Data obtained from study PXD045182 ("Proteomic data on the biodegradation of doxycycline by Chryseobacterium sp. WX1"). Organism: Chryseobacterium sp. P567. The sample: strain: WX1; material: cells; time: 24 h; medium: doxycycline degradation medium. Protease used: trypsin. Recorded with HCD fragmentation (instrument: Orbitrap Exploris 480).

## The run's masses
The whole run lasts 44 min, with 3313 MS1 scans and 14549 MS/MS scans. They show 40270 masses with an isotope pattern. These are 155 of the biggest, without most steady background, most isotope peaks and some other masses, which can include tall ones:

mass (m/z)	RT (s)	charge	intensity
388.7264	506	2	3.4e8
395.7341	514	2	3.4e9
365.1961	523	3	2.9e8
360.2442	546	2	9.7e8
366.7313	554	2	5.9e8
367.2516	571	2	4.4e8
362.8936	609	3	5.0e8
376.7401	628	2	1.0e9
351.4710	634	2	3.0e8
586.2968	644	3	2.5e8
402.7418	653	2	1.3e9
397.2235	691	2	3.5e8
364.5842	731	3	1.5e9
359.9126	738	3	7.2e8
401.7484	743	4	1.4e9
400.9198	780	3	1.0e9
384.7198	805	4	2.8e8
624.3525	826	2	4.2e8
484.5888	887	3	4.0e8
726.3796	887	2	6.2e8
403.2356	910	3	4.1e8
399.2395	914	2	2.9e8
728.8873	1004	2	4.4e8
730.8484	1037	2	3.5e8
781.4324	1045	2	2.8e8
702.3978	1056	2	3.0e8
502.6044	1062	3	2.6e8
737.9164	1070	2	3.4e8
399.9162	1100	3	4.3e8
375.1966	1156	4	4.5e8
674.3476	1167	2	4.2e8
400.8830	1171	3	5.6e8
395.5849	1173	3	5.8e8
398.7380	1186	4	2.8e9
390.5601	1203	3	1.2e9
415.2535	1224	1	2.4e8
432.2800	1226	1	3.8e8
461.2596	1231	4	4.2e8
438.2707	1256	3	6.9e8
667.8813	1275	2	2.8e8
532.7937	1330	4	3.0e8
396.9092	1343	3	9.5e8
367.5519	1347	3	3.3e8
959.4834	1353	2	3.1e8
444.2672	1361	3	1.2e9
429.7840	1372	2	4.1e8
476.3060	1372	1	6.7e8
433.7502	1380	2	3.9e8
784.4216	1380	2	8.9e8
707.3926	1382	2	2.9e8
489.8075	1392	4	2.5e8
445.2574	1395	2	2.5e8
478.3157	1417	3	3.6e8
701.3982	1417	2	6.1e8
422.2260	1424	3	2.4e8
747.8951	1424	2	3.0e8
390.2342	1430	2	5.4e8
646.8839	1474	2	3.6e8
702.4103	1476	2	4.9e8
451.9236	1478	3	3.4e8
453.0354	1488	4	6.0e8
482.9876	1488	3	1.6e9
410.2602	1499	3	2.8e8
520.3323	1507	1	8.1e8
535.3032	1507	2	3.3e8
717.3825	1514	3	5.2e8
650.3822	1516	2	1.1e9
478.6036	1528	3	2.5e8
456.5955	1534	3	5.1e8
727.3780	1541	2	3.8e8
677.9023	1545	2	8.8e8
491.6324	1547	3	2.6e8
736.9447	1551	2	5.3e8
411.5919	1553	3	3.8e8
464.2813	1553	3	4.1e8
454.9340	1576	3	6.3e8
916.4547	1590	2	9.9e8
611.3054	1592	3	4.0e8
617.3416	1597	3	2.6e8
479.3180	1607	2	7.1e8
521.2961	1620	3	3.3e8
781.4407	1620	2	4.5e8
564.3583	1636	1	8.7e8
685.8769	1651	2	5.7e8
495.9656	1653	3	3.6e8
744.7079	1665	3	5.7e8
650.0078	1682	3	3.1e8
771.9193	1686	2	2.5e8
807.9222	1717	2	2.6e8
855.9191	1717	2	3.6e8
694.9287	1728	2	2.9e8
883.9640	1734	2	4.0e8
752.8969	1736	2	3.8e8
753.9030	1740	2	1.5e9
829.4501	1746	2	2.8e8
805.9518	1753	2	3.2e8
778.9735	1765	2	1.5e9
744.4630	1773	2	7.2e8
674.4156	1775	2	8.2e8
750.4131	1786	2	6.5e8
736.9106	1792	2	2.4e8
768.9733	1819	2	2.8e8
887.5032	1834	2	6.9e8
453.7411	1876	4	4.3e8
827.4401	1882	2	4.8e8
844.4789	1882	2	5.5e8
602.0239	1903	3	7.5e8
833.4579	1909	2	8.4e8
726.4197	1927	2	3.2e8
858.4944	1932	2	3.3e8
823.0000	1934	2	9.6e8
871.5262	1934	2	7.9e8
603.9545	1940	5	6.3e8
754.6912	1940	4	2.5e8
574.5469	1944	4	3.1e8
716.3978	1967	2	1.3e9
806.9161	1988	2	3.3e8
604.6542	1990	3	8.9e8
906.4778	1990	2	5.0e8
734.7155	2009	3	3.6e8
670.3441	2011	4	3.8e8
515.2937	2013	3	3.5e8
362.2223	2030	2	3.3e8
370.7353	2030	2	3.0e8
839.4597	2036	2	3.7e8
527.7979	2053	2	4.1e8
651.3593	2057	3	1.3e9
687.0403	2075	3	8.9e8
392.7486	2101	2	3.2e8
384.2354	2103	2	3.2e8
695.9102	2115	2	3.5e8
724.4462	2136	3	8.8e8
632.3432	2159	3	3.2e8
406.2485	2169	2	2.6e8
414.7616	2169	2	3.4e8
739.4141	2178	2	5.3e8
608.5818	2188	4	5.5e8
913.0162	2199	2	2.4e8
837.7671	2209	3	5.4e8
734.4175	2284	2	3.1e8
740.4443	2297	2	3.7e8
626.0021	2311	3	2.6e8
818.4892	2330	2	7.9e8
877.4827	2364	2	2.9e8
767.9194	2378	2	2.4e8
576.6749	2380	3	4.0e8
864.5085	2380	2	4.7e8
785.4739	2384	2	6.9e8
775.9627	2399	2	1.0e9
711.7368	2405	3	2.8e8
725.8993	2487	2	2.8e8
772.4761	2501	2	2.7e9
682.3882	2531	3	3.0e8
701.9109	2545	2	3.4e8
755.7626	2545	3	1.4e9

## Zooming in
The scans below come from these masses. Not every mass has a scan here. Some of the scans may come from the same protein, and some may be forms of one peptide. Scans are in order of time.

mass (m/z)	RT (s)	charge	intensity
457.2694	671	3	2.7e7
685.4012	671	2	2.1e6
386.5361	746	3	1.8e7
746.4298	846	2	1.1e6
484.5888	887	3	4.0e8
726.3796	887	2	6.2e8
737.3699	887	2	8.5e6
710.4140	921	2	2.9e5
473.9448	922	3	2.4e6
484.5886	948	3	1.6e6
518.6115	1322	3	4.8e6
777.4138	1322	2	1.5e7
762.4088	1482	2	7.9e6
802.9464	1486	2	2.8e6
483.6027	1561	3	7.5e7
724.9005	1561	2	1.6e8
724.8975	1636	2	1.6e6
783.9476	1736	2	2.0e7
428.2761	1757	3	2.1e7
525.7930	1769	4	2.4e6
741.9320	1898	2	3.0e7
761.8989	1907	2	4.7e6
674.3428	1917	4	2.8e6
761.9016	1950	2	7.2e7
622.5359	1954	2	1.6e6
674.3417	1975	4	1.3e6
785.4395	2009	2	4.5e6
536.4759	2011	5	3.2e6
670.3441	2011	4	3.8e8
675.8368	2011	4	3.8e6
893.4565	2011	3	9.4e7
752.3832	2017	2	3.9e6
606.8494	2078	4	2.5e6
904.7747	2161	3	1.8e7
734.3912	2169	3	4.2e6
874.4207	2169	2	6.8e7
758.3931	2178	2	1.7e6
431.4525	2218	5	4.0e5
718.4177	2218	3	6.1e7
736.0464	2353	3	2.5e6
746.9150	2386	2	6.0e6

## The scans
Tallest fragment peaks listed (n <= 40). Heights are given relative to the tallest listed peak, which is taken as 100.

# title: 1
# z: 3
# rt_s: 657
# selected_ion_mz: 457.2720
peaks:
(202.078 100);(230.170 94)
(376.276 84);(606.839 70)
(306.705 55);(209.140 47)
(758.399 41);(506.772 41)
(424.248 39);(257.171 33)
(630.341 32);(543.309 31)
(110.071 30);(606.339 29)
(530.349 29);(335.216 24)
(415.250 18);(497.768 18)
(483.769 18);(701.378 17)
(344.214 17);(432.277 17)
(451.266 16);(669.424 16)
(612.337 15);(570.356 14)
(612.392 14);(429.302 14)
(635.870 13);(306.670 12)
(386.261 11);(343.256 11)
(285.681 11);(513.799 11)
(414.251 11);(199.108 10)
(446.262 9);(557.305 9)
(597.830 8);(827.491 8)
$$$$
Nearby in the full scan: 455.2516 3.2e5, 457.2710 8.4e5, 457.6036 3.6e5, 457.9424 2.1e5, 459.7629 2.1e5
Proposed peptides: {"(+229.16)-NAQSAGHK(+229.16)V": "probable"}
Source protein: Small ribosomal subunit protein uS8 (rpsH, A0A1Z3W7J0, Chryseobacterium indologenes)
Fragment assignments:
immonium H: 110.071
tag ion: 230.170
y3++: 306.705
y4++: 335.216
b1: 344.214
y6++: 414.251
b2: 415.250
prec-H2O+++: 451.266
y8++: 513.799
b3: 543.309
b4: 630.341
y4: 669.424
b5: 701.378
b6: 758.399
y6: 827.491

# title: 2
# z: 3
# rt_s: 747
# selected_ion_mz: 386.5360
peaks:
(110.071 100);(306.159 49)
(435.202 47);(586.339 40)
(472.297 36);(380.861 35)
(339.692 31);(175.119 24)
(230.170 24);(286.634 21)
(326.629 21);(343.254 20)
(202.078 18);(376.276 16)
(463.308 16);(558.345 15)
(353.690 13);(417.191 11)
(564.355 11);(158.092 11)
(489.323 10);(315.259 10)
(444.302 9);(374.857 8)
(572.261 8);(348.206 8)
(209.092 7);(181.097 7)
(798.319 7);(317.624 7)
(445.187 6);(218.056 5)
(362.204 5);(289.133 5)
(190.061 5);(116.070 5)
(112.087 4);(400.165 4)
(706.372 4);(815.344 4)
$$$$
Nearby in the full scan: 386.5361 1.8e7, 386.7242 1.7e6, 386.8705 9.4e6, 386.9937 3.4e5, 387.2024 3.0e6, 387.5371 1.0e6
Proposed peptides: {"(+229.16)-LENHEMR": "secure"}
Source protein: ABC transporter ATP-binding protein (EU348_06500, A0A411DKQ8, Chryseobacterium indologenes)
Fragment assignments:
immonium H: 110.071
immonium R-NH3: 112.087
y1-NH3: 158.092
y1: 175.119
tag ion: 230.170
y4++: 286.634
y2-NH3: 289.133
y2: 306.159
a1: 315.259
b1: 343.254
b4-NH3++: 353.690
b4++: 362.204
prec-NH3+++: 380.861
y3-H2O: 417.191
y3: 435.202
a2: 444.302
b2: 472.297
a3: 558.345
y4: 572.261
b3: 586.339
b4-NH3: 706.372
y6-NH3: 798.319
y6: 815.344

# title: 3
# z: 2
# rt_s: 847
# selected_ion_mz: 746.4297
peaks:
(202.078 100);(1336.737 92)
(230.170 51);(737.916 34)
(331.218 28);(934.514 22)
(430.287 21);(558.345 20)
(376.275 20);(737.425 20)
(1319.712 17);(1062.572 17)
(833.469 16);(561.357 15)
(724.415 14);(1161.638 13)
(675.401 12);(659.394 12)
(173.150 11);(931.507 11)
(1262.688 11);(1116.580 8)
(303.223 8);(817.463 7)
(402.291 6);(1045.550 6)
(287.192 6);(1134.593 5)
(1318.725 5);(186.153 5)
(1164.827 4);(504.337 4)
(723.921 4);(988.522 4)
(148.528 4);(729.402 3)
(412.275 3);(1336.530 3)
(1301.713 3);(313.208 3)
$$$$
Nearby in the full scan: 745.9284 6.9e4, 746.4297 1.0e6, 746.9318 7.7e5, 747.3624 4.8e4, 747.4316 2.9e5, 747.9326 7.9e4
Proposed peptides: {"(+229.16)-TVQTSANGQK(+229.16)": "secure"}
Source protein: Copper-binding protein MbnP-like domain-containing protein (EU348_12590, A0A411DNM6, Chryseobacterium indologenes)
Fragment assignments:
tag ion: 230.170
a1: 303.223
b1: 331.218
y1: 376.275
a2: 402.291
b2-H2O: 412.275
b2: 430.287
y2: 504.337
b3: 558.345
y3: 561.357
b4: 659.394
y4: 675.401
b5-NH3: 729.402
prec-H2O++: 737.425
prec-NH3++: 737.916
b6: 817.463
y6: 833.469
b7: 931.507
y7: 934.514
b8: 988.522
y8-NH3: 1045.550
y8: 1062.572
b9: 1116.580
y9: 1161.638

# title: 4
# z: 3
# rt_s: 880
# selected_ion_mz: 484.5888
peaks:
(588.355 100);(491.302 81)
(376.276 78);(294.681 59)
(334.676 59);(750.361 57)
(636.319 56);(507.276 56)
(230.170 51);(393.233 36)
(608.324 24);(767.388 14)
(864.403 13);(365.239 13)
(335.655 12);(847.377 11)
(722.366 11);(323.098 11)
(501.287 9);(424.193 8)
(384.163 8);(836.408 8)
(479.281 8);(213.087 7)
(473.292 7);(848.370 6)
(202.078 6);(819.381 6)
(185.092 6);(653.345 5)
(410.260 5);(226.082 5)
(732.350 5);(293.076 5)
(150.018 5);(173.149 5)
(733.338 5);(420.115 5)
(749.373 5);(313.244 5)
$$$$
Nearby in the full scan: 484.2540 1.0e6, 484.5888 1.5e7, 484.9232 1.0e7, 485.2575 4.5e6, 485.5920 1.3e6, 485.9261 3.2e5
Proposed peptides: {"(+229.16)-YNENNPDK(+229.16)": "secure"}
Source protein: Copper-binding protein MbnP-like domain-containing protein (EU348_12590, A0A411DNM6, Chryseobacterium indologenes)
Fragment assignments:
internal PD-CO: 185.092
internal PD: 213.087
tag ion: 230.170
y3++: 294.681
a1: 365.239
y1: 376.276
b1: 393.233
y2-H2O: 473.292
a2: 479.281
y2: 491.302
b2: 507.276
y3: 588.355
a3: 608.324
b3: 636.319
a4: 722.366
b4-H2O: 732.350
b4-NH3: 733.338
b4: 750.361
a5: 836.408
b5-NH3: 847.377
b5: 864.403

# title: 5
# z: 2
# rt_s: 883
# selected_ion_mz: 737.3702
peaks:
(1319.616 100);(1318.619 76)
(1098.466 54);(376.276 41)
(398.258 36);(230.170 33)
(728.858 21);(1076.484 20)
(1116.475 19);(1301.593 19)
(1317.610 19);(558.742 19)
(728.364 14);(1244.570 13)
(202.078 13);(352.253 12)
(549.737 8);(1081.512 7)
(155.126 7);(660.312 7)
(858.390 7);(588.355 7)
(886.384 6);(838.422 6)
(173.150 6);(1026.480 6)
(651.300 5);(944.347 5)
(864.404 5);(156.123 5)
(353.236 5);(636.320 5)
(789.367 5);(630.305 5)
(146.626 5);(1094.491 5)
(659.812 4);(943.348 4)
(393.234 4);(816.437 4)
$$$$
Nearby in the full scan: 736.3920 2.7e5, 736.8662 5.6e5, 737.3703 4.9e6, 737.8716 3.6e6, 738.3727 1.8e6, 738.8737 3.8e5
Relative to scan 4, the neutral mass is about 21.98 Da heavier. Recurring here: that scan's b1, b3, b5 and y1.
Proposed peptides: {"(+229.16)-YNENNPDK(+229.16), carrying a sodium ion in place of a proton (+21.982 Da) at an undetermined site": "probable"}
Source protein: Copper-binding protein MbnP-like domain-containing protein (EU348_12590, A0A411DNM6, Chryseobacterium indologenes)
Fragment assignments:
tag ion: 230.170
y1: 376.276
b1: 393.234
b3: 636.320
prec-H2O++: 728.364
prec-NH3++: 728.858
y5: 838.422
b5: 864.404
y7: 1081.512
b7: 1098.466

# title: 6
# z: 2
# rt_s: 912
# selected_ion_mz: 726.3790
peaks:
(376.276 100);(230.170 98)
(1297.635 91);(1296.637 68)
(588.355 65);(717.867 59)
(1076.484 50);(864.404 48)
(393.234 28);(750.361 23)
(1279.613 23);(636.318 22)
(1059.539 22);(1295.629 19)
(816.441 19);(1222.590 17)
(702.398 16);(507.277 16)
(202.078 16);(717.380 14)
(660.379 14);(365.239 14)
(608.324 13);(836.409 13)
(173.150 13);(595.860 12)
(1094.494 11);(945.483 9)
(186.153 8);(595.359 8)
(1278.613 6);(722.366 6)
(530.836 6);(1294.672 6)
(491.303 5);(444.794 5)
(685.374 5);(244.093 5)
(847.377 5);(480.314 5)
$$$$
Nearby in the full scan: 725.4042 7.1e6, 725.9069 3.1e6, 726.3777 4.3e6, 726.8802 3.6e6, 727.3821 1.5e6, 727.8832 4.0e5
Same neutral mass as scan 4, at another charge. Shared peaks include that scan's b1, b2, b3, b4, b5, y1, y2 and y3.
Proposed peptides: {"(+229.16)-YNENNPDK(+229.16)": "secure"}
Source protein: Copper-binding protein MbnP-like domain-containing protein (EU348_12590, A0A411DNM6, Chryseobacterium indologenes)
Fragment assignments:
tag ion: 230.170
internal NE: 244.093
a1: 365.239
y1: 376.276
b1: 393.234
y2: 491.303
b2: 507.277
y3: 588.355
a3: 608.324
b3: 636.318
y4-NH3: 685.374
y4: 702.398
prec-H2O++: 717.380
prec-NH3++: 717.867
a4: 722.366
b4: 750.361
y5: 816.441
a5: 836.409
b5-NH3: 847.377
b5: 864.404
y6: 945.483
b7: 1076.484

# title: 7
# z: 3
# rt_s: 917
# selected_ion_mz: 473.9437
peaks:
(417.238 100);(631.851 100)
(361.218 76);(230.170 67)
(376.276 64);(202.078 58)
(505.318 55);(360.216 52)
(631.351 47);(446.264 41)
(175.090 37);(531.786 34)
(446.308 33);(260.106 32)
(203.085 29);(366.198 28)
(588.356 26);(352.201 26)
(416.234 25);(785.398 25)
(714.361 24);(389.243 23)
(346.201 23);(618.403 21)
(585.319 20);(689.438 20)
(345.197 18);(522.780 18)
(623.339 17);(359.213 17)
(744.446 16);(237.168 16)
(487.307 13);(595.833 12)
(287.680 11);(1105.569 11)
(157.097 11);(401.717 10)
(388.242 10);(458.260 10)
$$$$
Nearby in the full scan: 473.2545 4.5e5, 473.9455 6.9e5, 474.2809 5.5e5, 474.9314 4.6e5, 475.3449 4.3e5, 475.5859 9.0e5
Proposed peptides: {"(+229.16)-SREEALEK(+229.16)": "secure"}
Source protein: ABC transporter ATP-binding protein (EU348_06500, A0A411DKQ8, Chryseobacterium indologenes)
Fragment assignments:
tag ion: 230.170
b4++: 366.198
y1: 376.276
b5++: 401.717
b6++: 458.260
y2-H2O: 487.307
y2: 505.318
b7++: 522.780
b3-NH3: 585.319
y3: 618.403
y4: 689.438
b4-NH3: 714.361
b5-NH3: 785.398

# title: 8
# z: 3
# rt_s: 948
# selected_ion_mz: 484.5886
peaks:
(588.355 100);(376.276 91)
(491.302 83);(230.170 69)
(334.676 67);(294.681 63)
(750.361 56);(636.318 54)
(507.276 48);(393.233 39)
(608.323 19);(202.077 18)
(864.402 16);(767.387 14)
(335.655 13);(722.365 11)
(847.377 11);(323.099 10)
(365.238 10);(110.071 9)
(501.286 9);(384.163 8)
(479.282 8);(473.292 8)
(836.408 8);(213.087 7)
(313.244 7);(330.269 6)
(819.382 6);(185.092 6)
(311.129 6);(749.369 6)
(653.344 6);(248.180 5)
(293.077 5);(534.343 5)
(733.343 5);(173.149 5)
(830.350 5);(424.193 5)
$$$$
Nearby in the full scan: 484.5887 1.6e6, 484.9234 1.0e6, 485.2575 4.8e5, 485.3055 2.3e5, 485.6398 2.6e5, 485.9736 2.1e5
The same neutral mass as scan 6, at another charge. Recurring here: scan 6's b1, b2, b3, b4, b5, y1, y2 and y3.
Proposed peptides: {"(+229.16)-YNENNPDK(+229.16)": "secure"}
Source protein: Copper-binding protein MbnP-like domain-containing protein (EU348_12590, A0A411DNM6, Chryseobacterium indologenes)
Fragment assignments:
internal PD-CO: 185.092
internal PD: 213.087
tag ion: 230.170
y3++: 294.681
a1: 365.238
y1: 376.276
b1: 393.233
y2-H2O: 473.292
a2: 479.282
y2: 491.302
b2: 507.276
y3: 588.355
a3: 608.323
b3: 636.318
a4: 722.365
b4: 750.361
a5: 836.408
b5-NH3: 847.377
b5: 864.402

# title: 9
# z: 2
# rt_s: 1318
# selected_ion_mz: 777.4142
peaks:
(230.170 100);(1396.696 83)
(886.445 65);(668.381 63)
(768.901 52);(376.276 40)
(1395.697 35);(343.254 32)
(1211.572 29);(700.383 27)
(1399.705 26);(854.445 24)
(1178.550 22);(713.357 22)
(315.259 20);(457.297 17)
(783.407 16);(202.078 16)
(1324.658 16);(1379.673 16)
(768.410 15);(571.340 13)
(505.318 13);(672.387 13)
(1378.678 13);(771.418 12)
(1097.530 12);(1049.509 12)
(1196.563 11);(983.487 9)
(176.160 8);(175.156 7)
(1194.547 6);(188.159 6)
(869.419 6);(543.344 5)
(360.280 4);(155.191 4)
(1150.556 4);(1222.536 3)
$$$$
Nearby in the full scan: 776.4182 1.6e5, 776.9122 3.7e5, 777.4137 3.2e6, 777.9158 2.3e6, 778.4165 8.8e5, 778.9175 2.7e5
Proposed peptides: {"(+229.16)-LNNEADYEK(+229.16)": "secure"}
Source protein: ABC transporter ATP-binding protein (EU348_06500, A0A411DKQ8, Chryseobacterium indologenes)
Fragment assignments:
tag ion: 230.170
a1: 315.259
b1: 343.254
y1: 376.276
b2: 457.297
y2: 505.318
a3: 543.344
b3: 571.340
y3: 668.381
a4: 672.387
b4: 700.383
prec-H2O++: 768.410
prec-NH3++: 768.901
b5: 771.418
y4: 783.407
y5: 854.445
b6-NH3: 869.419
b6: 886.445
y6: 983.487
b7: 1049.509
y7: 1097.530
a8: 1150.556
b8: 1178.550
y8-NH3: 1194.547
y8: 1211.572

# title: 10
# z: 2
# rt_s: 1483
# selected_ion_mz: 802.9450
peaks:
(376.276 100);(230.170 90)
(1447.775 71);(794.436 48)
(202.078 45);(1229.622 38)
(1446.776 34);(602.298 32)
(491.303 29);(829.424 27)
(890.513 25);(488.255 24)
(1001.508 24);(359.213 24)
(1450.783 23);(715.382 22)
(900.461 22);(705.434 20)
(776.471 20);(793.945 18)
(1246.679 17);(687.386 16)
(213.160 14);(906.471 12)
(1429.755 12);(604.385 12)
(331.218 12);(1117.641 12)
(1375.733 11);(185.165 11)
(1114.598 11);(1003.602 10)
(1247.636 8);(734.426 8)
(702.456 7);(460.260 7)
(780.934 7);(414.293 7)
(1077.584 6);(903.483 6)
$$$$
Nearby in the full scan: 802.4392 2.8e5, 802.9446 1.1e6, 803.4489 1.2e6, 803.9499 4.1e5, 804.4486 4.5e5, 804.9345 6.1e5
Proposed peptides: {"(+229.16)-EENLNATIDK(+229.16)": "secure"}
Source protein: ABC transporter ATP-binding protein (EU348_06500, A0A411DKQ8, Chryseobacterium indologenes)
Fragment assignments:
tag ion: 230.170
a1: 331.218
b1: 359.213
y1: 376.276
a2: 460.260
b2: 488.255
y2: 491.303
b3: 602.298
y3: 604.385
a4: 687.386
y4: 705.434
b4: 715.382
y5: 776.471
prec-H2O++: 793.945
prec-NH3++: 794.436
b5: 829.424
y6: 890.513
b6: 900.461
b7: 1001.508
y7: 1003.602
b8: 1114.598
y8: 1117.641
b9: 1229.622
y9: 1246.679

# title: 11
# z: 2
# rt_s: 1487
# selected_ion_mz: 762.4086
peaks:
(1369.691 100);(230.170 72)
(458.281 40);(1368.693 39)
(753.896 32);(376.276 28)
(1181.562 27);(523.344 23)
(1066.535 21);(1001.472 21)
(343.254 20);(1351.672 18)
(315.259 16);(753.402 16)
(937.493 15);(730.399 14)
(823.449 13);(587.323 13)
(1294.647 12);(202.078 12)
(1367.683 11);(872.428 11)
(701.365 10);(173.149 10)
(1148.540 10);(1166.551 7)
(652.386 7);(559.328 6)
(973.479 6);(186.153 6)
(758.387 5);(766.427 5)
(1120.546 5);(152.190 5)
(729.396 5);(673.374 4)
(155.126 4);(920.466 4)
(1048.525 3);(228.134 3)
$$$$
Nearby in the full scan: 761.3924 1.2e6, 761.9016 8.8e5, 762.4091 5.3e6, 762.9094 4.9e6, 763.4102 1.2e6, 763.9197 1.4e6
Proposed peptides: {"(+229.16)-IDENGNEFK(+229.16)": "secure"}
Source protein: Copper-binding protein MbnP-like domain-containing protein (EU348_12590, A0A411DNM6, Chryseobacterium indologenes)
Fragment assignments:
tag ion: 230.170
a1: 315.259
b1: 343.254
y1: 376.276
b2: 458.281
y2: 523.344
a3: 559.328
b3: 587.323
y3: 652.386
a4: 673.374
b4: 701.365
prec-H2O++: 753.402
prec-NH3++: 753.896
b5: 758.387
y4: 766.427
y5: 823.449
b6: 872.428
y6-NH3: 920.466
y6: 937.493
a7: 973.479
b7: 1001.472
y7-H2O: 1048.525
y7: 1066.535
a8: 1120.546
b8: 1148.540
y8: 1181.562

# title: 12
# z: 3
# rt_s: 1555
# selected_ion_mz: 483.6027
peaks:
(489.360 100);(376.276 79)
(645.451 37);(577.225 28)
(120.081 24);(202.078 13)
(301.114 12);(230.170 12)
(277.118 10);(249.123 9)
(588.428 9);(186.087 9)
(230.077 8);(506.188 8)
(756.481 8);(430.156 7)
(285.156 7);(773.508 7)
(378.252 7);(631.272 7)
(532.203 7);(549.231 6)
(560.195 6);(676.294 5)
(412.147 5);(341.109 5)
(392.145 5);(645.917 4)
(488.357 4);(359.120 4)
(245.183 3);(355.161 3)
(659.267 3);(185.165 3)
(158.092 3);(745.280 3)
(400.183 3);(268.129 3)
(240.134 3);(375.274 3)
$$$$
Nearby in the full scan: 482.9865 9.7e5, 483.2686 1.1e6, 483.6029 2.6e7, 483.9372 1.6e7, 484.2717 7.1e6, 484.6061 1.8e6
Proposed peptides: {"FEDNAVQGVIK(+229.16)": "secure"}
Source protein: Small ribosomal subunit protein uS8 (rpsH, A0A1Z3W7J0, Chryseobacterium indologenes)
Fragment assignments:
immonium F: 120.081
internal NA-CO: 158.092
internal NA: 186.087
internal DN: 230.077
tag ion: 230.170
y2++: 245.183
a2: 249.123
b2: 277.118
internal NAV: 285.156
internal DNA: 301.114
internal EDN-H2O: 341.109
internal EDN: 359.120
y1: 376.276
b3: 392.145
internal DNAV: 400.183
internal EDNA: 430.156
y2: 489.360
b4: 506.188
a5: 549.231
b5-NH3: 560.195
b5: 577.225
y3: 588.428
y4: 645.451
b6-NH3: 659.267
b6: 676.294
y5-NH3: 756.481
y5: 773.508

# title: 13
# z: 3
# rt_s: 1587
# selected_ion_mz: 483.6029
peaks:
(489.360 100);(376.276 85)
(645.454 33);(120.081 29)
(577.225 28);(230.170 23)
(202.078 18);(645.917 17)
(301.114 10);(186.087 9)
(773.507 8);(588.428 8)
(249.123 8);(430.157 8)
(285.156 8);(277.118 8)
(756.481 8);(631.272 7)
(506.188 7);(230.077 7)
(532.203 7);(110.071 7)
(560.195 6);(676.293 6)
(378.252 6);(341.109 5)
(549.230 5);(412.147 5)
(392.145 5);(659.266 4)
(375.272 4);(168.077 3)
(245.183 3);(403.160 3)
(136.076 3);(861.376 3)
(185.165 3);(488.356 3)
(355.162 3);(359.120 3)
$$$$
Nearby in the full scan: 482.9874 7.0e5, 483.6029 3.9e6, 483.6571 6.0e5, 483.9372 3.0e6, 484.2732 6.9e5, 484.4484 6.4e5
The same precursor as scan 12. The peaks in common include scan 12's b5, b6, y1, y2, y2++, y3, y4 and y5.
Proposed peptides: {"FEDNAVQGVIK(+229.16)": "secure"}
Source protein: Small ribosomal subunit protein uS8 (rpsH, A0A1Z3W7J0, Chryseobacterium indologenes)
Fragment assignments:
immonium F: 120.081
internal NA: 186.087
internal DN: 230.077
tag ion: 230.170
y2++: 245.183
a2: 249.123
b2: 277.118
internal NAV: 285.156
internal DNA: 301.114
internal EDN-H2O: 341.109
internal EDN: 359.120
y1: 376.276
b3: 392.145
internal EDNA: 430.157
y2: 489.360
b4: 506.188
a5: 549.230
b5-NH3: 560.195
b5: 577.225
y3: 588.428
y4: 645.454
b6-NH3: 659.266
b6: 676.293
y5-NH3: 756.481
y5: 773.507
b8: 861.376

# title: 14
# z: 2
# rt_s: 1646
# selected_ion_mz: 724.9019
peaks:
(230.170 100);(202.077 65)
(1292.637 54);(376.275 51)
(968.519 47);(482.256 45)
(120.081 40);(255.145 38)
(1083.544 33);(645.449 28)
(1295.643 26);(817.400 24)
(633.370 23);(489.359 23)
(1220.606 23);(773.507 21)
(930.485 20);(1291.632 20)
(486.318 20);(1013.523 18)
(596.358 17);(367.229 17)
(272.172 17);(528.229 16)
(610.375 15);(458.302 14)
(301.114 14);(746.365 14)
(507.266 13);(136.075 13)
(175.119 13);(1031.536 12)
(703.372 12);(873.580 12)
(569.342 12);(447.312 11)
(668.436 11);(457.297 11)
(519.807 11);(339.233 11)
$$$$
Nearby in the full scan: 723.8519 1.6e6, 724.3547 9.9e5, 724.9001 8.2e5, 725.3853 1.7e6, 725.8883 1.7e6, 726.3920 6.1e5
Same neutral mass as scan 13, in a different charge state. Recurring here: that scan's y1, y2, y4 and y5.
Proposed peptides: {"FEDNAVQGVIK(+229.16)": "favoured"}
Source protein: Small ribosomal subunit protein uS8 (rpsH, A0A1Z3W7J0, Chryseobacterium indologenes), if the peptide is right
Fragment assignments:
immonium F: 120.081
tag ion: 230.170
y1: 376.275
y2: 489.359
y4: 645.449
y5: 773.507

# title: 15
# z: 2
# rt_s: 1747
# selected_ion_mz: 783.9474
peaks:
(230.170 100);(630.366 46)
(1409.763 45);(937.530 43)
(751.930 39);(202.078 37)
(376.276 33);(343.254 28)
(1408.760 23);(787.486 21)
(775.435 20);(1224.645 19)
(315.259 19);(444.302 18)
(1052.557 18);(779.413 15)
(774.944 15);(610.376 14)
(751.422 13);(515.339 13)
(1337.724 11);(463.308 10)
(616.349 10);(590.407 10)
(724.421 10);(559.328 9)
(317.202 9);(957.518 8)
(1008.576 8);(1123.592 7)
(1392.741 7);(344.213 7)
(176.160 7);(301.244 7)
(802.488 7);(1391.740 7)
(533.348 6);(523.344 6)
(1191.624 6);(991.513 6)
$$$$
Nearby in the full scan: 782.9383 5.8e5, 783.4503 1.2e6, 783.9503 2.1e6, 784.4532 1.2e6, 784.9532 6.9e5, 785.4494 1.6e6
Proposed peptides: {"(+229.16)-ITAN(+0.98)GGVNSFK(+229.16)": "secure"}
Source protein: Efflux transporter outer membrane subunit (EU348_06055, A0A411DKA8, Chryseobacterium indologenes)
Fragment assignments:
tag ion: 230.170
a1: 315.259
b1: 343.254
y1: 376.276
b2: 444.302
b3: 515.339
y2: 523.344
y3: 610.376
b4: 630.366
y4: 724.421
prec-H2O++: 774.944
prec-NH3++: 775.435
y7: 937.530
b8: 957.518
y8: 1052.557
y9: 1123.592
b10: 1191.624
y10: 1224.645

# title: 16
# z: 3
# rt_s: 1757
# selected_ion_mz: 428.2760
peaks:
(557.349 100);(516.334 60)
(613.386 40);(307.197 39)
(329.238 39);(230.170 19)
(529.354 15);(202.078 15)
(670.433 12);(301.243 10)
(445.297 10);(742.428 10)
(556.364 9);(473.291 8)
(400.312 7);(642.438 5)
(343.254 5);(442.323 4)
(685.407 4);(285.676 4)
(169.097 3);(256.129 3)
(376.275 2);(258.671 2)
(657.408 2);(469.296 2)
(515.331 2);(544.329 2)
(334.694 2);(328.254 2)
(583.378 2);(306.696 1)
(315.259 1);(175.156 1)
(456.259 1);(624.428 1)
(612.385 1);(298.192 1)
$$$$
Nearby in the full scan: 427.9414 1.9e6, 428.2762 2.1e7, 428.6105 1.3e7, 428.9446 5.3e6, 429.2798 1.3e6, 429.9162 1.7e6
Proposed peptides: {"(+229.16)-VVEIPAS(-18.01)K(+229.16)": "probable"}
Source protein: Small ribosomal subunit protein uS8 (rpsH, A0A1Z3W7J0, Chryseobacterium indologenes)
Fragment assignments:
internal PA: 169.097
tag ion: 230.170
y3++: 258.671
y4-H2O++: 298.192
a1: 301.243
y4++: 307.197
b1: 329.238
y1: 376.275
a2: 400.312
y2: 445.297
y3: 516.334
a3: 529.354
b3: 557.349
y4: 613.386
a4: 642.438
b4: 670.433

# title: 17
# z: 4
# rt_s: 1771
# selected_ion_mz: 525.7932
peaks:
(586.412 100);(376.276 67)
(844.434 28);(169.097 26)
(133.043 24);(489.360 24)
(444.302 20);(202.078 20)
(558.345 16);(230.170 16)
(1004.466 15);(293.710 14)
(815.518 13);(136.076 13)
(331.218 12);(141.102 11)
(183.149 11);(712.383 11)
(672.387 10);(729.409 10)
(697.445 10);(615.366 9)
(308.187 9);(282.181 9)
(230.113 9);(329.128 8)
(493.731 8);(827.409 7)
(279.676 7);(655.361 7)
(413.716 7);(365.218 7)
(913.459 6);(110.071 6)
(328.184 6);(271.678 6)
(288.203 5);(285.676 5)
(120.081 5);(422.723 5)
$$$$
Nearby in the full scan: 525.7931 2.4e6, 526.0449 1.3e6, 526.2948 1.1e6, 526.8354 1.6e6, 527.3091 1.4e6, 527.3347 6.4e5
Proposed peptides: {"(+229.16)-TLNGGGDC(+57.02)PAITQPIK(+229.16)": "secure"}
Source protein: Uncharacterized protein (EU348_16825, A0A411DQW5, Chryseobacterium indologenes)
Fragment assignments:
immonium C(cam): 133.043
internal PA-CO: 141.102
internal PA: 169.097
internal TQ: 230.113
tag ion: 230.170
internal PAI: 282.181
y3++: 293.710
internal C(+57.02)PA: 329.128
b1: 331.218
y1: 376.276
b2: 444.302
y2: 489.360
b3: 558.345
y3: 586.412
b4: 615.366
b5-NH3: 655.361
b5: 672.387
y4-NH3: 697.445
b6-NH3: 712.383
b6: 729.409
y5: 815.518
b7-NH3: 827.409
b7: 844.434
b8: 1004.466

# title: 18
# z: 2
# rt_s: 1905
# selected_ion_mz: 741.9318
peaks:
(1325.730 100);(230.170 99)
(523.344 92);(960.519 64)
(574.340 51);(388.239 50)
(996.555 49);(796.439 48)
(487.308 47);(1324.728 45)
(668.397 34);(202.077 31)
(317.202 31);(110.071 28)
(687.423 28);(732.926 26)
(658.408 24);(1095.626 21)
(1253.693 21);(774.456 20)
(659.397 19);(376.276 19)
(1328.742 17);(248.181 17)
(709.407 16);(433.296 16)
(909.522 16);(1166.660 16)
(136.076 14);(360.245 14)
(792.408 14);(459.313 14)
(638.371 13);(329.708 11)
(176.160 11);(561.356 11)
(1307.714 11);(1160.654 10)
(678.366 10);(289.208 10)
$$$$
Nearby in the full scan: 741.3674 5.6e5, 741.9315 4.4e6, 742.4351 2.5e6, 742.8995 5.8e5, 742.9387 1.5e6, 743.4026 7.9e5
Proposed peptides: {"(+229.16)-SAVSISADK(+229.16)F": "secure"}
Source protein: Large ribosomal subunit protein uL15 (rplO, A0A411DNF7, Chryseobacterium indologenes)
Fragment assignments:
tag ion: 230.170
a1: 289.208
b1: 317.202
a2: 360.245
b2: 388.239
a3: 459.313
b3: 487.308
y2: 523.344
b4: 574.340
y3: 638.371
b9++: 659.397
b5: 687.423
y4: 709.407
prec-H2O++: 732.926
b6: 774.456
y5: 796.439
y6: 909.522
b8: 960.519
y7: 996.555
y8: 1095.626
y9: 1166.660

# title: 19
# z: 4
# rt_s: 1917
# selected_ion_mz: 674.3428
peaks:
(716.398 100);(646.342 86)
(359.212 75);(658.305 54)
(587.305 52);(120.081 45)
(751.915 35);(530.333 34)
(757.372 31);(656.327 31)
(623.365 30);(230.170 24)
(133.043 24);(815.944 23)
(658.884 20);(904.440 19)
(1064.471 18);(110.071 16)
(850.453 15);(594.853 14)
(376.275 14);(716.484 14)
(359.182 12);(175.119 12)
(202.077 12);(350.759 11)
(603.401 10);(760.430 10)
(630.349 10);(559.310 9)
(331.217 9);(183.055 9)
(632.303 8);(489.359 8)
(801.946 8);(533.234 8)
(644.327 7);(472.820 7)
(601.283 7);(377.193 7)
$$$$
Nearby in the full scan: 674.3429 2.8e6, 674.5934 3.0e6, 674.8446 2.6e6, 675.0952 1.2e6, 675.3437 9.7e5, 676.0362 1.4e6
Proposed peptides: {"(+229.16)-IK(+229.16)PFDEGADAQC(+57.02)FVGSHW(+15.99)R": "probable"}
Source protein: Uncharacterized protein (EU348_16825, A0A411DQW5, Chryseobacterium indologenes)
Fragment assignments:
immonium H: 110.071
immonium F: 120.081
immonium C(cam): 133.043
y1: 175.119
tag ion: 230.170
b2++: 350.759
y2-H2O: 359.182
y2: 377.193
b4++: 472.820
b5++: 530.333
b6++: 594.853
y4: 601.283
b7++: 623.365
y5: 658.305
b8++: 658.884
b9++: 716.398
b10++: 751.915
y6: 757.372
b11++: 815.944
y7: 904.440
y8: 1064.471

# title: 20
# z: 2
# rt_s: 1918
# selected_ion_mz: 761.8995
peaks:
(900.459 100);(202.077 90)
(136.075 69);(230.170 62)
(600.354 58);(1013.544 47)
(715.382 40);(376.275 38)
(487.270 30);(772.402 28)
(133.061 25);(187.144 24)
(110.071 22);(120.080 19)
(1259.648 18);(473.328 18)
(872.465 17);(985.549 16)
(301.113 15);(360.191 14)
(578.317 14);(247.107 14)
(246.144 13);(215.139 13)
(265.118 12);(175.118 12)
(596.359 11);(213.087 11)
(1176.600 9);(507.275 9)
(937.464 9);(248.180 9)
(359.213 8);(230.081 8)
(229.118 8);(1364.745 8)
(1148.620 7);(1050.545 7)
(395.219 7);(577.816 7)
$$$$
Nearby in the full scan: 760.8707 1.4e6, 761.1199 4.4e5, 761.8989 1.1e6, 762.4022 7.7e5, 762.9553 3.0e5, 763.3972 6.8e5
Proposed peptides: {"(+229.16)-EQIDGQLYTLN": "secure"}
Source protein: NADH-quinone oxidoreductase subunit D (nuoD, A0A411DPH3, Chryseobacterium indologenes)
Fragment assignments:
y1: 133.061
immonium Y: 136.075
internal TL-CO: 187.144
internal TL: 215.139
y2-NH3: 229.118
tag ion: 230.170
y2: 246.144
internal YT-H2O: 247.107
internal YT: 265.118
internal DGQ: 301.113
b1: 359.213
b2: 487.270
b3: 600.354
b4: 715.382
b5: 772.402
a6: 872.465
b6: 900.459
a7: 985.549
b7: 1013.544
a8: 1148.620
b8: 1176.600
b9-H2O: 1259.648

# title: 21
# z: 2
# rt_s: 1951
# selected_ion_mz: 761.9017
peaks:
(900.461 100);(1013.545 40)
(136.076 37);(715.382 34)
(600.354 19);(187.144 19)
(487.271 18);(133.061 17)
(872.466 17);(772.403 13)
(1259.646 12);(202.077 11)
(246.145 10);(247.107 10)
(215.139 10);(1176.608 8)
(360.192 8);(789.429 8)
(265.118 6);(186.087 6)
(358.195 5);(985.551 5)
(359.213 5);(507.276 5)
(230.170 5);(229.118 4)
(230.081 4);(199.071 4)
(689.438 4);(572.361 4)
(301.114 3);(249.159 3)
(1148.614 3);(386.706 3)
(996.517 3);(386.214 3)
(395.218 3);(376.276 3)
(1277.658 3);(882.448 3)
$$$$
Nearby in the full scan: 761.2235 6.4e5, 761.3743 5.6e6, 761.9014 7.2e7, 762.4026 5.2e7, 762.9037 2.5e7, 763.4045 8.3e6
The same precursor as scan 20. The peaks in common include scan 20's b3, b4, b5, b6, b7, b8, y1 and y2.
Proposed peptides: {"(+229.16)-EQIDGQLYTLN": "secure"}
Source protein: NADH-quinone oxidoreductase subunit D (nuoD, A0A411DPH3, Chryseobacterium indologenes)
Fragment assignments:
y1: 133.061
immonium Y: 136.076
internal GQ: 186.087
internal TL-CO: 187.144
internal TL: 215.139
y2-NH3: 229.118
tag ion: 230.170
y2: 246.145
internal YT-H2O: 247.107
internal YT: 265.118
internal DGQ: 301.114
b1: 359.213
b2: 487.271
a3: 572.361
b3: 600.354
b4: 715.382
b5: 772.403
a6: 872.466
b6-H2O: 882.448
b6: 900.461
a7: 985.551
b7-NH3: 996.517
b7: 1013.545
a8: 1148.614
b8: 1176.608
b9-H2O: 1259.646
b9: 1277.658

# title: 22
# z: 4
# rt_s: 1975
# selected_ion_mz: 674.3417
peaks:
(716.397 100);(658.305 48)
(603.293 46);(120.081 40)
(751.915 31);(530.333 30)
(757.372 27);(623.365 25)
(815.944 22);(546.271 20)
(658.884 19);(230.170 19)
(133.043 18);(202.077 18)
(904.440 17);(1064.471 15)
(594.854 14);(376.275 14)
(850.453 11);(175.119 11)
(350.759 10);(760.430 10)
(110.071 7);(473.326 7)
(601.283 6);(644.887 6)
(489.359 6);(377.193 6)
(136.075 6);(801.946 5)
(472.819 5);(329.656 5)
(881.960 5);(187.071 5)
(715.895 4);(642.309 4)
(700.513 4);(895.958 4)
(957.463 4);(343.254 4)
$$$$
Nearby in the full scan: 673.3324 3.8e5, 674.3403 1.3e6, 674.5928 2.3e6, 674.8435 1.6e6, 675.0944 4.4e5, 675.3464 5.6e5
The same precursor as scan 19. Shared peaks include that scan's b11++, y1, y2, y4, y5, y6, y7 and y8.
Proposed peptides: {"(+229.16)-IK(+229.16)PFDEGADAQC(+57.02)FVGSHW(+15.99)R": "probable"}
Source protein: Uncharacterized protein (EU348_16825, A0A411DQW5, Chryseobacterium indologenes)
Fragment assignments:
immonium H: 110.071
immonium F: 120.081
immonium C(cam): 133.043
y1: 175.119
internal EG: 187.071
tag ion: 230.170
y5++: 329.656
b1: 343.254
b2++: 350.759
y2: 377.193
b4++: 472.819
b5++: 530.333
b6++: 594.854
y4: 601.283
b7++: 623.365
y5: 658.305
b8++: 658.884
b2: 700.513
b9++: 716.397
b10++: 751.915
y6: 757.372
b11++: 815.944
b12++: 895.958
y7: 904.440
y8: 1064.471

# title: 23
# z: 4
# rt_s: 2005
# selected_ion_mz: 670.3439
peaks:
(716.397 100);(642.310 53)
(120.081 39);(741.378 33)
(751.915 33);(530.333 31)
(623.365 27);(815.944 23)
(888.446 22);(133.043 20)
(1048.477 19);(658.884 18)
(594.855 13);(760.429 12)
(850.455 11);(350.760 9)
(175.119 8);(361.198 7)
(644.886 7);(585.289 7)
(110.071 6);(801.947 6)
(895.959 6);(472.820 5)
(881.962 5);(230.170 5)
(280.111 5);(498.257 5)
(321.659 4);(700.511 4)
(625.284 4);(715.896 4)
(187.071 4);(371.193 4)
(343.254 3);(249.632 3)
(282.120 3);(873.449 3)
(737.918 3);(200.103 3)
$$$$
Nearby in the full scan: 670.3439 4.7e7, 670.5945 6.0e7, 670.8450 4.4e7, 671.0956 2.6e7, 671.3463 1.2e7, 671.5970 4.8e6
Compared with scan 22, the neutral mass is about 15.99 Da lighter. Recurring here: that scan's b6++, b7++, b8++, b9++, b10++, b11++, b12++ and y1. Shifted by that mass, divided by the ion's charge: that scan's y2 to 361.198, y4 to 585.289, y5 to 642.310, y5++ to 321.659, y6 to 741.378.
Proposed peptides: {"(+229.16)-IK(+229.16)PFDEGADAQC(+57.02)FVGSHWR": "secure"}
Source protein: Uncharacterized protein (EU348_16825, A0A411DQW5, Chryseobacterium indologenes)
Fragment assignments:
immonium H: 110.071
immonium F: 120.081
immonium C(cam): 133.043
y1: 175.119
internal EG: 187.071
internal AQ: 200.103
tag ion: 230.170
y3++: 249.632
internal GSH: 282.120
y5++: 321.659
b1: 343.254
b2++: 350.760
y2: 361.198
y6++: 371.193
b4++: 472.820
y3: 498.257
b5++: 530.333
y4: 585.289
b6++: 594.855
b7++: 623.365
y5-NH3: 625.284
y5: 642.310
b8++: 658.884
b2: 700.511
b9++: 716.397
y6: 741.378
b10++: 751.915
b11++: 815.944
y7: 888.446
b12++: 895.959
y8: 1048.477

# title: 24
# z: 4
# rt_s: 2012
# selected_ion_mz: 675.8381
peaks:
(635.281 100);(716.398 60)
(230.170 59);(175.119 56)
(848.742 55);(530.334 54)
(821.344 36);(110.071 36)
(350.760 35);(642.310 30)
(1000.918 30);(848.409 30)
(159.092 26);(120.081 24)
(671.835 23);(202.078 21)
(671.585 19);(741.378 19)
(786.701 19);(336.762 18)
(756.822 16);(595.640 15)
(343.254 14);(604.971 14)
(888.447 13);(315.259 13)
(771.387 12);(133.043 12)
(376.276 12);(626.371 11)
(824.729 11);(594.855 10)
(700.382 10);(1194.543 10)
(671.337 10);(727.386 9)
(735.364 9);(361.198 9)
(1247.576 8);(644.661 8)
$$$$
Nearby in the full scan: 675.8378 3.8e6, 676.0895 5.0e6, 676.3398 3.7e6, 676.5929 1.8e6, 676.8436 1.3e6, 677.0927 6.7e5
Relative to scan 23, this peptide measures about 21.98 Da heavier. The peaks in common include scan 23's b2++, b5++, b6++, y1, y2, y5, y6 and y7. Shifted by that mass, divided by the ion's charge: scan 23's b9++ to 727.386.
Proposed peptides: {"(+229.16)-IK(+229.16)PFDEGADAQC(+57.02)FVGSHWR plus a sodium ion in place of a proton (+21.982 Da), site not determined": "probable"}
Source protein: Uncharacterized protein (EU348_16825, A0A411DQW5, Chryseobacterium indologenes)
Fragment assignments:
immonium H: 110.071
immonium F: 120.081
immonium C(cam): 133.043
immonium W: 159.092
y1: 175.119
tag ion: 230.170
a1: 315.259
b1: 343.254
b2++: 350.760
y2: 361.198
b5++: 530.334
b6++: 594.855
y5: 642.310
prec-H2O++++: 671.337
prec-NH3++++: 671.585
prec-NH3++++ iso1: 671.835
b9++: 727.386
y6: 741.378
y13++: 756.822
y18+++: 786.701
y14++: 821.344
y7: 888.447
y17++: 1000.918
y10: 1247.576

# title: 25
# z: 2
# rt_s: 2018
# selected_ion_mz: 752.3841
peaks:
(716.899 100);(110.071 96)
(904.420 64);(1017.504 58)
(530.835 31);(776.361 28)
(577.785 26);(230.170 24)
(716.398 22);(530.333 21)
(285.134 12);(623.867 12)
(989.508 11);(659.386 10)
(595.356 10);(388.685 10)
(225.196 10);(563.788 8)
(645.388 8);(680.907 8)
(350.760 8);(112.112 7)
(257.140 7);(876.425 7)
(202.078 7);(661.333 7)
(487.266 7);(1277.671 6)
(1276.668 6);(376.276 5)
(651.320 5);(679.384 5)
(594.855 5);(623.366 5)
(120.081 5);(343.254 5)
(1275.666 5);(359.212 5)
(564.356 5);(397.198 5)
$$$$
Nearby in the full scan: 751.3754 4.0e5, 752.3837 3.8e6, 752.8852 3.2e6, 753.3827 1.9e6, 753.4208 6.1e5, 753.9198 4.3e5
Proposed peptides: {"(+229.16)-ETSNDQIHFAL": "secure"}
Source protein: 3,4-dihydroxy-2-butanone 4-phosphate synthase (ribB, A0A411DK72, Chryseobacterium indologenes)
Fragment assignments:
immonium H: 110.071
immonium F: 120.081
tag ion: 230.170
internal HF-CO: 257.140
internal HF: 285.134
b1: 359.212
y4: 487.266
b8++: 577.785
b9++: 651.320
b4: 661.333
b5: 776.361
a6: 876.425
b6: 904.420
a7: 989.508
b7: 1017.504

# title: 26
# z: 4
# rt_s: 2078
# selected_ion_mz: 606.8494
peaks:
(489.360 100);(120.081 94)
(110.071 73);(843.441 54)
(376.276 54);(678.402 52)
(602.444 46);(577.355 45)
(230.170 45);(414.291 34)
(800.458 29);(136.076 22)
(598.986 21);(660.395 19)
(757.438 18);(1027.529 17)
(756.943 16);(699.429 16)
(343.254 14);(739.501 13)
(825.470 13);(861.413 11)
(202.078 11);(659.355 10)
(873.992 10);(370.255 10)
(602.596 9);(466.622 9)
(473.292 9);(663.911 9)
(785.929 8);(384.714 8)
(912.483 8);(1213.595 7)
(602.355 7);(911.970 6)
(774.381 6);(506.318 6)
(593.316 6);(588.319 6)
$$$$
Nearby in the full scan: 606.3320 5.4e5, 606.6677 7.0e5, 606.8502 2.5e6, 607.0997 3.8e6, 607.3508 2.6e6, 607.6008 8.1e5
Proposed peptides: {"(+229.16)-LAYTFSDADK(+229.16)DHLLK(+229.16)": "secure"}
Source protein: Glycosyl hydrolase (EU348_09565, A0A411DM29, Chryseobacterium indologenes)
Fragment assignments:
immonium H: 110.071
immonium F: 120.081
immonium Y: 136.076
tag ion: 230.170
b1: 343.254
y4++: 370.255
y1: 376.276
b2: 414.291
y8+++: 466.622
internal DK(+229.16): 473.292
y2: 489.360
b3: 577.355
internal DK(+229.16)D: 588.319
y3: 602.444
prec-NH3++++: 602.596
internal DADK(+229.16): 659.355
b4-H2O: 660.395
y7++: 663.911
b4: 678.402
y8++: 699.429
y4: 739.501
y9++: 756.943
y9++ iso1: 757.438
b10++: 785.929
y10++: 800.458
b5: 825.470
b11++: 843.441
y11++: 873.992
b12++: 911.970
b7: 1027.529
b9: 1213.595

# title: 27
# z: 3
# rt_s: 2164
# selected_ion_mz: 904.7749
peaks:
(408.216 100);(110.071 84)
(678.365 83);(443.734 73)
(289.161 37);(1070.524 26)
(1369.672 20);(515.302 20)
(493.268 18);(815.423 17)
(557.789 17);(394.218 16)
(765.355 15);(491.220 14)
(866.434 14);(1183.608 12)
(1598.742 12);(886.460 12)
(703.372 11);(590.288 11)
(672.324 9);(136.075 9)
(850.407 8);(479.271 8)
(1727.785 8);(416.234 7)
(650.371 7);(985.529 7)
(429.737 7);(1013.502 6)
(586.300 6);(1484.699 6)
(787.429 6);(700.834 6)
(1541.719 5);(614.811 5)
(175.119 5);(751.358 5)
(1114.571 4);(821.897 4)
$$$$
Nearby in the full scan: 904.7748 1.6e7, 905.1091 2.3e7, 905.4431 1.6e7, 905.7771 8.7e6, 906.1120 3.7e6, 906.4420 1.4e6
Proposed peptides: {"(+229.16)-GEVYHAVEGGN(+0.98)GELGFYLVSDGGR": "secure"}
Source protein: NADH-quinone oxidoreductase subunit D (nuoD, A0A411DPH3, Chryseobacterium indologenes)
Fragment assignments:
immonium H: 110.071
immonium Y: 136.075
y1: 175.119
y3: 289.161
b5++: 408.216
b2: 416.234
b6++: 443.734
y5: 491.220
b7++: 493.268
b3: 515.302
b8++: 557.789
b9++: 586.300
y6: 590.288
b10++: 614.811
a4: 650.371
b11++: 672.324
b4: 678.365
b12++: 700.834
y7: 703.372
b13++: 765.355
a5: 787.429
b5: 815.423
b14++: 821.897
b15++: 850.407
y8: 866.434
b6: 886.460
b7: 985.529
y9: 1013.502
y10: 1070.524
b8: 1114.571
y11: 1183.608
y13: 1369.672
y14: 1484.699
y15: 1541.719
y16: 1598.742
y17: 1727.785

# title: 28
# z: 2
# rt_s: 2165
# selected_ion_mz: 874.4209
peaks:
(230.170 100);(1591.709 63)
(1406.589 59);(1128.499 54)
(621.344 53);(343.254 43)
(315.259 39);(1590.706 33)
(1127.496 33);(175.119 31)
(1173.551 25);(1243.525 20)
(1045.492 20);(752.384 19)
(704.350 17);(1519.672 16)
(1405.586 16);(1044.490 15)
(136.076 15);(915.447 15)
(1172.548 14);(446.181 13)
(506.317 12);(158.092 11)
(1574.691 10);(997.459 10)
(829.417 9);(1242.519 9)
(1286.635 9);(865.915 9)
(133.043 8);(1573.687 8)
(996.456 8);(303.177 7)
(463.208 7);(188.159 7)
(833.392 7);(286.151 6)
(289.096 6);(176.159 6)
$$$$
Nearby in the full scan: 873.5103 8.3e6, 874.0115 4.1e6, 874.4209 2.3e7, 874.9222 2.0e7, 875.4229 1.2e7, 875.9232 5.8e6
Proposed peptides: {"(+229.16)-IYDMYEQIC(+57.02)GAR": "secure"}
Source protein: NADH-quinone oxidoreductase subunit D (nuoD, A0A411DPH3, Chryseobacterium indologenes)
Fragment assignments:
immonium C(cam): 133.043
immonium Y: 136.076
y1-NH3: 158.092
y1: 175.119
tag ion: 230.170
y3-NH3: 286.151
internal C(+57.02)GA: 289.096
y3: 303.177
a1: 315.259
b1: 343.254
y4-NH3: 446.181
y4: 463.208
b2: 506.317
b3: 621.344
y6: 704.350
b4: 752.384
y7: 833.392
b5: 915.447
y8: 996.456
y8 iso1: 997.459
b6: 1044.490
b6 iso1: 1045.492
y9: 1127.496
b7: 1172.548
y10: 1242.519
y11: 1405.586

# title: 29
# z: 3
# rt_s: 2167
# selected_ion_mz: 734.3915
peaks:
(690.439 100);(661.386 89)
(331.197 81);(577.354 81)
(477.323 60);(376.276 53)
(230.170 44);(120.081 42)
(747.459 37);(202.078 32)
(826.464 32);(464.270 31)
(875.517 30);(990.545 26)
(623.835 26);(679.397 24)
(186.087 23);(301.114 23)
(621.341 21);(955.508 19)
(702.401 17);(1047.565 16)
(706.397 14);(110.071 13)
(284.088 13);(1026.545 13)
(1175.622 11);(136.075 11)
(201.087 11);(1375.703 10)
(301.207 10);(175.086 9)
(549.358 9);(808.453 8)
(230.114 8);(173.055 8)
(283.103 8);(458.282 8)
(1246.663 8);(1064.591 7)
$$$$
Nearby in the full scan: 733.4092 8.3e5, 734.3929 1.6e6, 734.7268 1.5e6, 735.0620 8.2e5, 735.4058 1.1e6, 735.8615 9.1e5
Proposed peptides: {"(+229.16)-AYLLGQDGQAEFW(+15.99)TK(+229.16)": "probable"}
Source protein: Copper-binding protein MbnP-like domain-containing protein (EU348_12590, A0A411DNM6, Chryseobacterium indologenes)
Fragment assignments:
immonium F: 120.081
immonium Y: 136.075
internal DG: 173.055
internal GQ: 186.087
internal AE: 201.087
tag ion: 230.170
internal GQD: 301.114
b1: 301.207
y3-H2O++: 331.197
y1: 376.276
b2: 464.270
y2: 477.323
a3: 549.358
b3: 577.354
y3-H2O: 661.386
y3: 679.397
b4: 690.439
b5: 747.459
y4-H2O: 808.453
y4: 826.464
b6: 875.517
y5: 955.508
b7: 990.545
y6: 1026.545
b8: 1047.565
b9: 1175.622
b10: 1246.663
b11: 1375.703

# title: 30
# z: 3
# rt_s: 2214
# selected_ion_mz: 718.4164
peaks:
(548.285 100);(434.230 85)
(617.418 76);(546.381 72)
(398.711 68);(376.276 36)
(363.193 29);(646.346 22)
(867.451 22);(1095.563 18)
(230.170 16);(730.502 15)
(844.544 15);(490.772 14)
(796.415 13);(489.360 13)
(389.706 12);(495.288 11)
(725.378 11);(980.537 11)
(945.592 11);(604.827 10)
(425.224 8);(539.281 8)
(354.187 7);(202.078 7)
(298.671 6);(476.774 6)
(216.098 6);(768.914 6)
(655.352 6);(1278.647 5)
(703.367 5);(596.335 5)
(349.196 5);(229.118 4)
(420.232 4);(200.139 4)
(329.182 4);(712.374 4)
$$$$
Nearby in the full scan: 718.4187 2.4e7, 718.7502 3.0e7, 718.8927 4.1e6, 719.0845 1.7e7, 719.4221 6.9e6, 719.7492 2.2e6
Proposed peptides: {"(+229.16)-AGHTEAAIDLTNLAGLK(+229.16)": "secure"}
Source protein: 3,4-dihydroxy-2-butanone 4-phosphate synthase (ribB, A0A411DK72, Chryseobacterium indologenes)
Fragment assignments:
internal TN: 216.098
internal ID: 229.118
tag ion: 230.170
b4++: 298.671
internal LTN: 329.182
b5-H2O++: 354.187
b5++: 363.193
y1: 376.276
b6-H2O++: 389.706
b6++: 398.711
b7-H2O++: 425.224
b7++: 434.230
y2: 489.360
b8++: 490.772
b3: 495.288
b9-H2O++: 539.281
y3: 546.381
b9++: 548.285
b4: 596.335
b10++: 604.827
y4: 617.418
b11-H2O++: 646.346
b11++: 655.352
b12-H2O++: 703.367
b12++: 712.374
b5: 725.378
y5: 730.502
b13++: 768.914
b6: 796.415
y6: 844.544
b7: 867.451
y7: 945.592
b8: 980.537
b9: 1095.563

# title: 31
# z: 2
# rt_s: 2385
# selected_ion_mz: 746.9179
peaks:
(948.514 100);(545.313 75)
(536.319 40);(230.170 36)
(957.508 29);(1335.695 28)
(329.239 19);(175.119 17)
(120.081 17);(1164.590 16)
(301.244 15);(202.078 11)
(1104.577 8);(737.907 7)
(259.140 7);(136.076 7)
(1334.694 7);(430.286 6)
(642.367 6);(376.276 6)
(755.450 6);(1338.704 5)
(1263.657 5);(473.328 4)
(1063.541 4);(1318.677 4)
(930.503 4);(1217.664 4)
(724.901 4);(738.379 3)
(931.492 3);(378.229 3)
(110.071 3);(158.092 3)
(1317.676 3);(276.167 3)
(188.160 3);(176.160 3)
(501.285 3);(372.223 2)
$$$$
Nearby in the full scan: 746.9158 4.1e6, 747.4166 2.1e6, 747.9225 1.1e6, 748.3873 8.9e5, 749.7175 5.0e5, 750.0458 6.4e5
Proposed peptides: {"(+229.16)-VTDPISDFLTR": "probable"}
Source protein: Small ribosomal subunit protein uS8 (rpsH, A0A1Z3W7J0, Chryseobacterium indologenes)
Fragment assignments:
immonium F: 120.081
y1-NH3: 158.092
y1: 175.119
tag ion: 230.170
y2-NH3: 259.140
y2: 276.167
a1: 301.244
b1: 329.239
y3-NH3: 372.223
b2: 430.286
y4: 536.319
b3: 545.313
b4: 642.367
prec-H2O++: 737.907
y6: 738.379
b5: 755.450
y8-H2O: 930.503
y8-NH3: 931.492
y8: 948.514
b7: 957.508
y9: 1063.541
b8: 1104.577
y10: 1164.590
b9: 1217.664

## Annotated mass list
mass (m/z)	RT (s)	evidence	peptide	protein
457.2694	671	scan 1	(+229.16)-NAQSAGHK(+229.16)V	rpsH
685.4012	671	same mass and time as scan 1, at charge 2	(+229.16)-NAQSAGHK(+229.16)V	rpsH
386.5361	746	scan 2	(+229.16)-LENHEMR	ABC transporter ATP-binding protein (A0A411DKQ8)
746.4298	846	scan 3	(+229.16)-TVQTSANGQK(+229.16)	Copper-binding protein MbnP-like domain-containing protein (A0A411DNM6)
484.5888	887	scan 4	(+229.16)-YNENNPDK(+229.16)	Copper-binding protein MbnP-like domain-containing protein (A0A411DNM6)
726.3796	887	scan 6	(+229.16)-YNENNPDK(+229.16)	Copper-binding protein MbnP-like domain-containing protein (A0A411DNM6)
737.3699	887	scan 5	(+229.16)-YNENNPDK(+229.16) plus a sodium ion in place of a proton (+21.982 Da), site not determined	Copper-binding protein MbnP-like domain-containing protein (A0A411DNM6)
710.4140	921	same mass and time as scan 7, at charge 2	(+229.16)-SREEALEK(+229.16)	ABC transporter ATP-binding protein (A0A411DKQ8)
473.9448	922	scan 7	(+229.16)-SREEALEK(+229.16)	ABC transporter ATP-binding protein (A0A411DKQ8)
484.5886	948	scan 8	(+229.16)-YNENNPDK(+229.16)	Copper-binding protein MbnP-like domain-containing protein (A0A411DNM6)
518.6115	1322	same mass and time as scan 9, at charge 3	(+229.16)-LNNEADYEK(+229.16)	ABC transporter ATP-binding protein (A0A411DKQ8)
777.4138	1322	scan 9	(+229.16)-LNNEADYEK(+229.16)	ABC transporter ATP-binding protein (A0A411DKQ8)
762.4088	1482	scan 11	(+229.16)-IDENGNEFK(+229.16)	Copper-binding protein MbnP-like domain-containing protein (A0A411DNM6)
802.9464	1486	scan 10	(+229.16)-EENLNATIDK(+229.16)	ABC transporter ATP-binding protein (A0A411DKQ8)
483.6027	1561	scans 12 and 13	FEDNAVQGVIK(+229.16)	rpsH
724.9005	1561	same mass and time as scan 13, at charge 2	FEDNAVQGVIK(+229.16)	rpsH
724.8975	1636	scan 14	FEDNAVQGVIK(+229.16) (uncertain)	rpsH, if the peptide is right
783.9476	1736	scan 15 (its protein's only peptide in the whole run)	(+229.16)-ITAN(+0.98)GGVNSFK(+229.16)	Efflux transporter outer membrane subunit (A0A411DKA8) (rests on one peptide)
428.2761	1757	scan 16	(+229.16)-VVEIPAS(-18.01)K(+229.16)	rpsH
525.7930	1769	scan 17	(+229.16)-TLNGGGDC(+57.02)PAITQPIK(+229.16)	Uncharacterized protein (A0A411DQW5)
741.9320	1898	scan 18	(+229.16)-SAVSISADK(+229.16)F	rplO
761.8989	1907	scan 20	(+229.16)-EQIDGQLYTLN	nuoD
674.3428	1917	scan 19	(+229.16)-IK(+229.16)PFDEGADAQC(+57.02)FVGSHW(+15.99)R	Uncharacterized protein (A0A411DQW5)
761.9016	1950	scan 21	(+229.16)-EQIDGQLYTLN	nuoD
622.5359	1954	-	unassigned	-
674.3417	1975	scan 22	(+229.16)-IK(+229.16)PFDEGADAQC(+57.02)FVGSHW(+15.99)R	Uncharacterized protein (A0A411DQW5)
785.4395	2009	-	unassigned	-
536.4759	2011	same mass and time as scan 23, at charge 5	(+229.16)-IK(+229.16)PFDEGADAQC(+57.02)FVGSHWR	Uncharacterized protein (A0A411DQW5)
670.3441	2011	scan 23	(+229.16)-IK(+229.16)PFDEGADAQC(+57.02)FVGSHWR	Uncharacterized protein (A0A411DQW5)
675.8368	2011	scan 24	(+229.16)-IK(+229.16)PFDEGADAQC(+57.02)FVGSHWR, carrying a sodium ion in place of a proton (+21.982 Da) at an undetermined site	Uncharacterized protein (A0A411DQW5)
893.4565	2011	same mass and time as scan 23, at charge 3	(+229.16)-IK(+229.16)PFDEGADAQC(+57.02)FVGSHWR	Uncharacterized protein (A0A411DQW5)
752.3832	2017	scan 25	(+229.16)-ETSNDQIHFAL	ribB
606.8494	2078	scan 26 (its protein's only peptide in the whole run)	(+229.16)-LAYTFSDADK(+229.16)DHLLK(+229.16)	Glycosyl hydrolase (A0A411DM29) (rests on one peptide)
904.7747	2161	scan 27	(+229.16)-GEVYHAVEGGN(+0.98)GELGFYLVSDGGR	nuoD
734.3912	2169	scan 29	(+229.16)-AYLLGQDGQAEFW(+15.99)TK(+229.16)	Copper-binding protein MbnP-like domain-containing protein (A0A411DNM6)
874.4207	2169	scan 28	(+229.16)-IYDMYEQIC(+57.02)GAR	nuoD
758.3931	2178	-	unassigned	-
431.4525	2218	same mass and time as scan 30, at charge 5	(+229.16)-AGHTEAAIDLTNLAGLK(+229.16)	ribB
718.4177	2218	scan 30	(+229.16)-AGHTEAAIDLTNLAGLK(+229.16)	ribB
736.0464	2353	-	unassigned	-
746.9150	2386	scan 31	(+229.16)-VTDPISDFLTR	rpsH

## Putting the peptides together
- Scans 1, 12, 13, 16 and 31: 4 peptides of Small ribosomal subunit protein uS8 (rpsH, A0A1Z3W7J0, Chryseobacterium indologenes). These scans cover residues 2-12, 15-30 and 50-60 of its 132 residues. Scan 14 may belong here too.
- Scans 2, 7, 9 and 10: 4 peptides of ABC transporter ATP-binding protein (EU348_06500, A0A411DKQ8, Chryseobacterium indologenes). These scans cover residues 248-257, 529-536, 593-601 and 616-622 of its 630 residues.
- Scans 3, 4, 5, 6, 8, 11 and 29: 4 peptides of Copper-binding protein MbnP-like domain-containing protein (EU348_12590, A0A411DNM6, Chryseobacterium indologenes). These scans cover residues 58-67, 83-99 and 139-153 of its 276 residues.
- Scans 17, 19, 22, 23 and 24: 2 peptides of Uncharacterized protein (EU348_16825, A0A411DQW5, Chryseobacterium indologenes). These scans cover residues 55-73 and 84-99 of its 163 residues.
- Scans 20, 21, 27 and 28: 3 peptides of NADH-quinone oxidoreductase subunit D (nuoD, A0A411DPH3, Chryseobacterium indologenes). These scans cover residues 17-27, 154-165 and 338-361 of its 407 residues.
- Scans 25 and 30: 2 peptides of 3,4-dihydroxy-2-butanone 4-phosphate synthase (ribB, A0A411DK72, Chryseobacterium indologenes). These scans cover residues 145-161 and 232-242 of its 373 residues.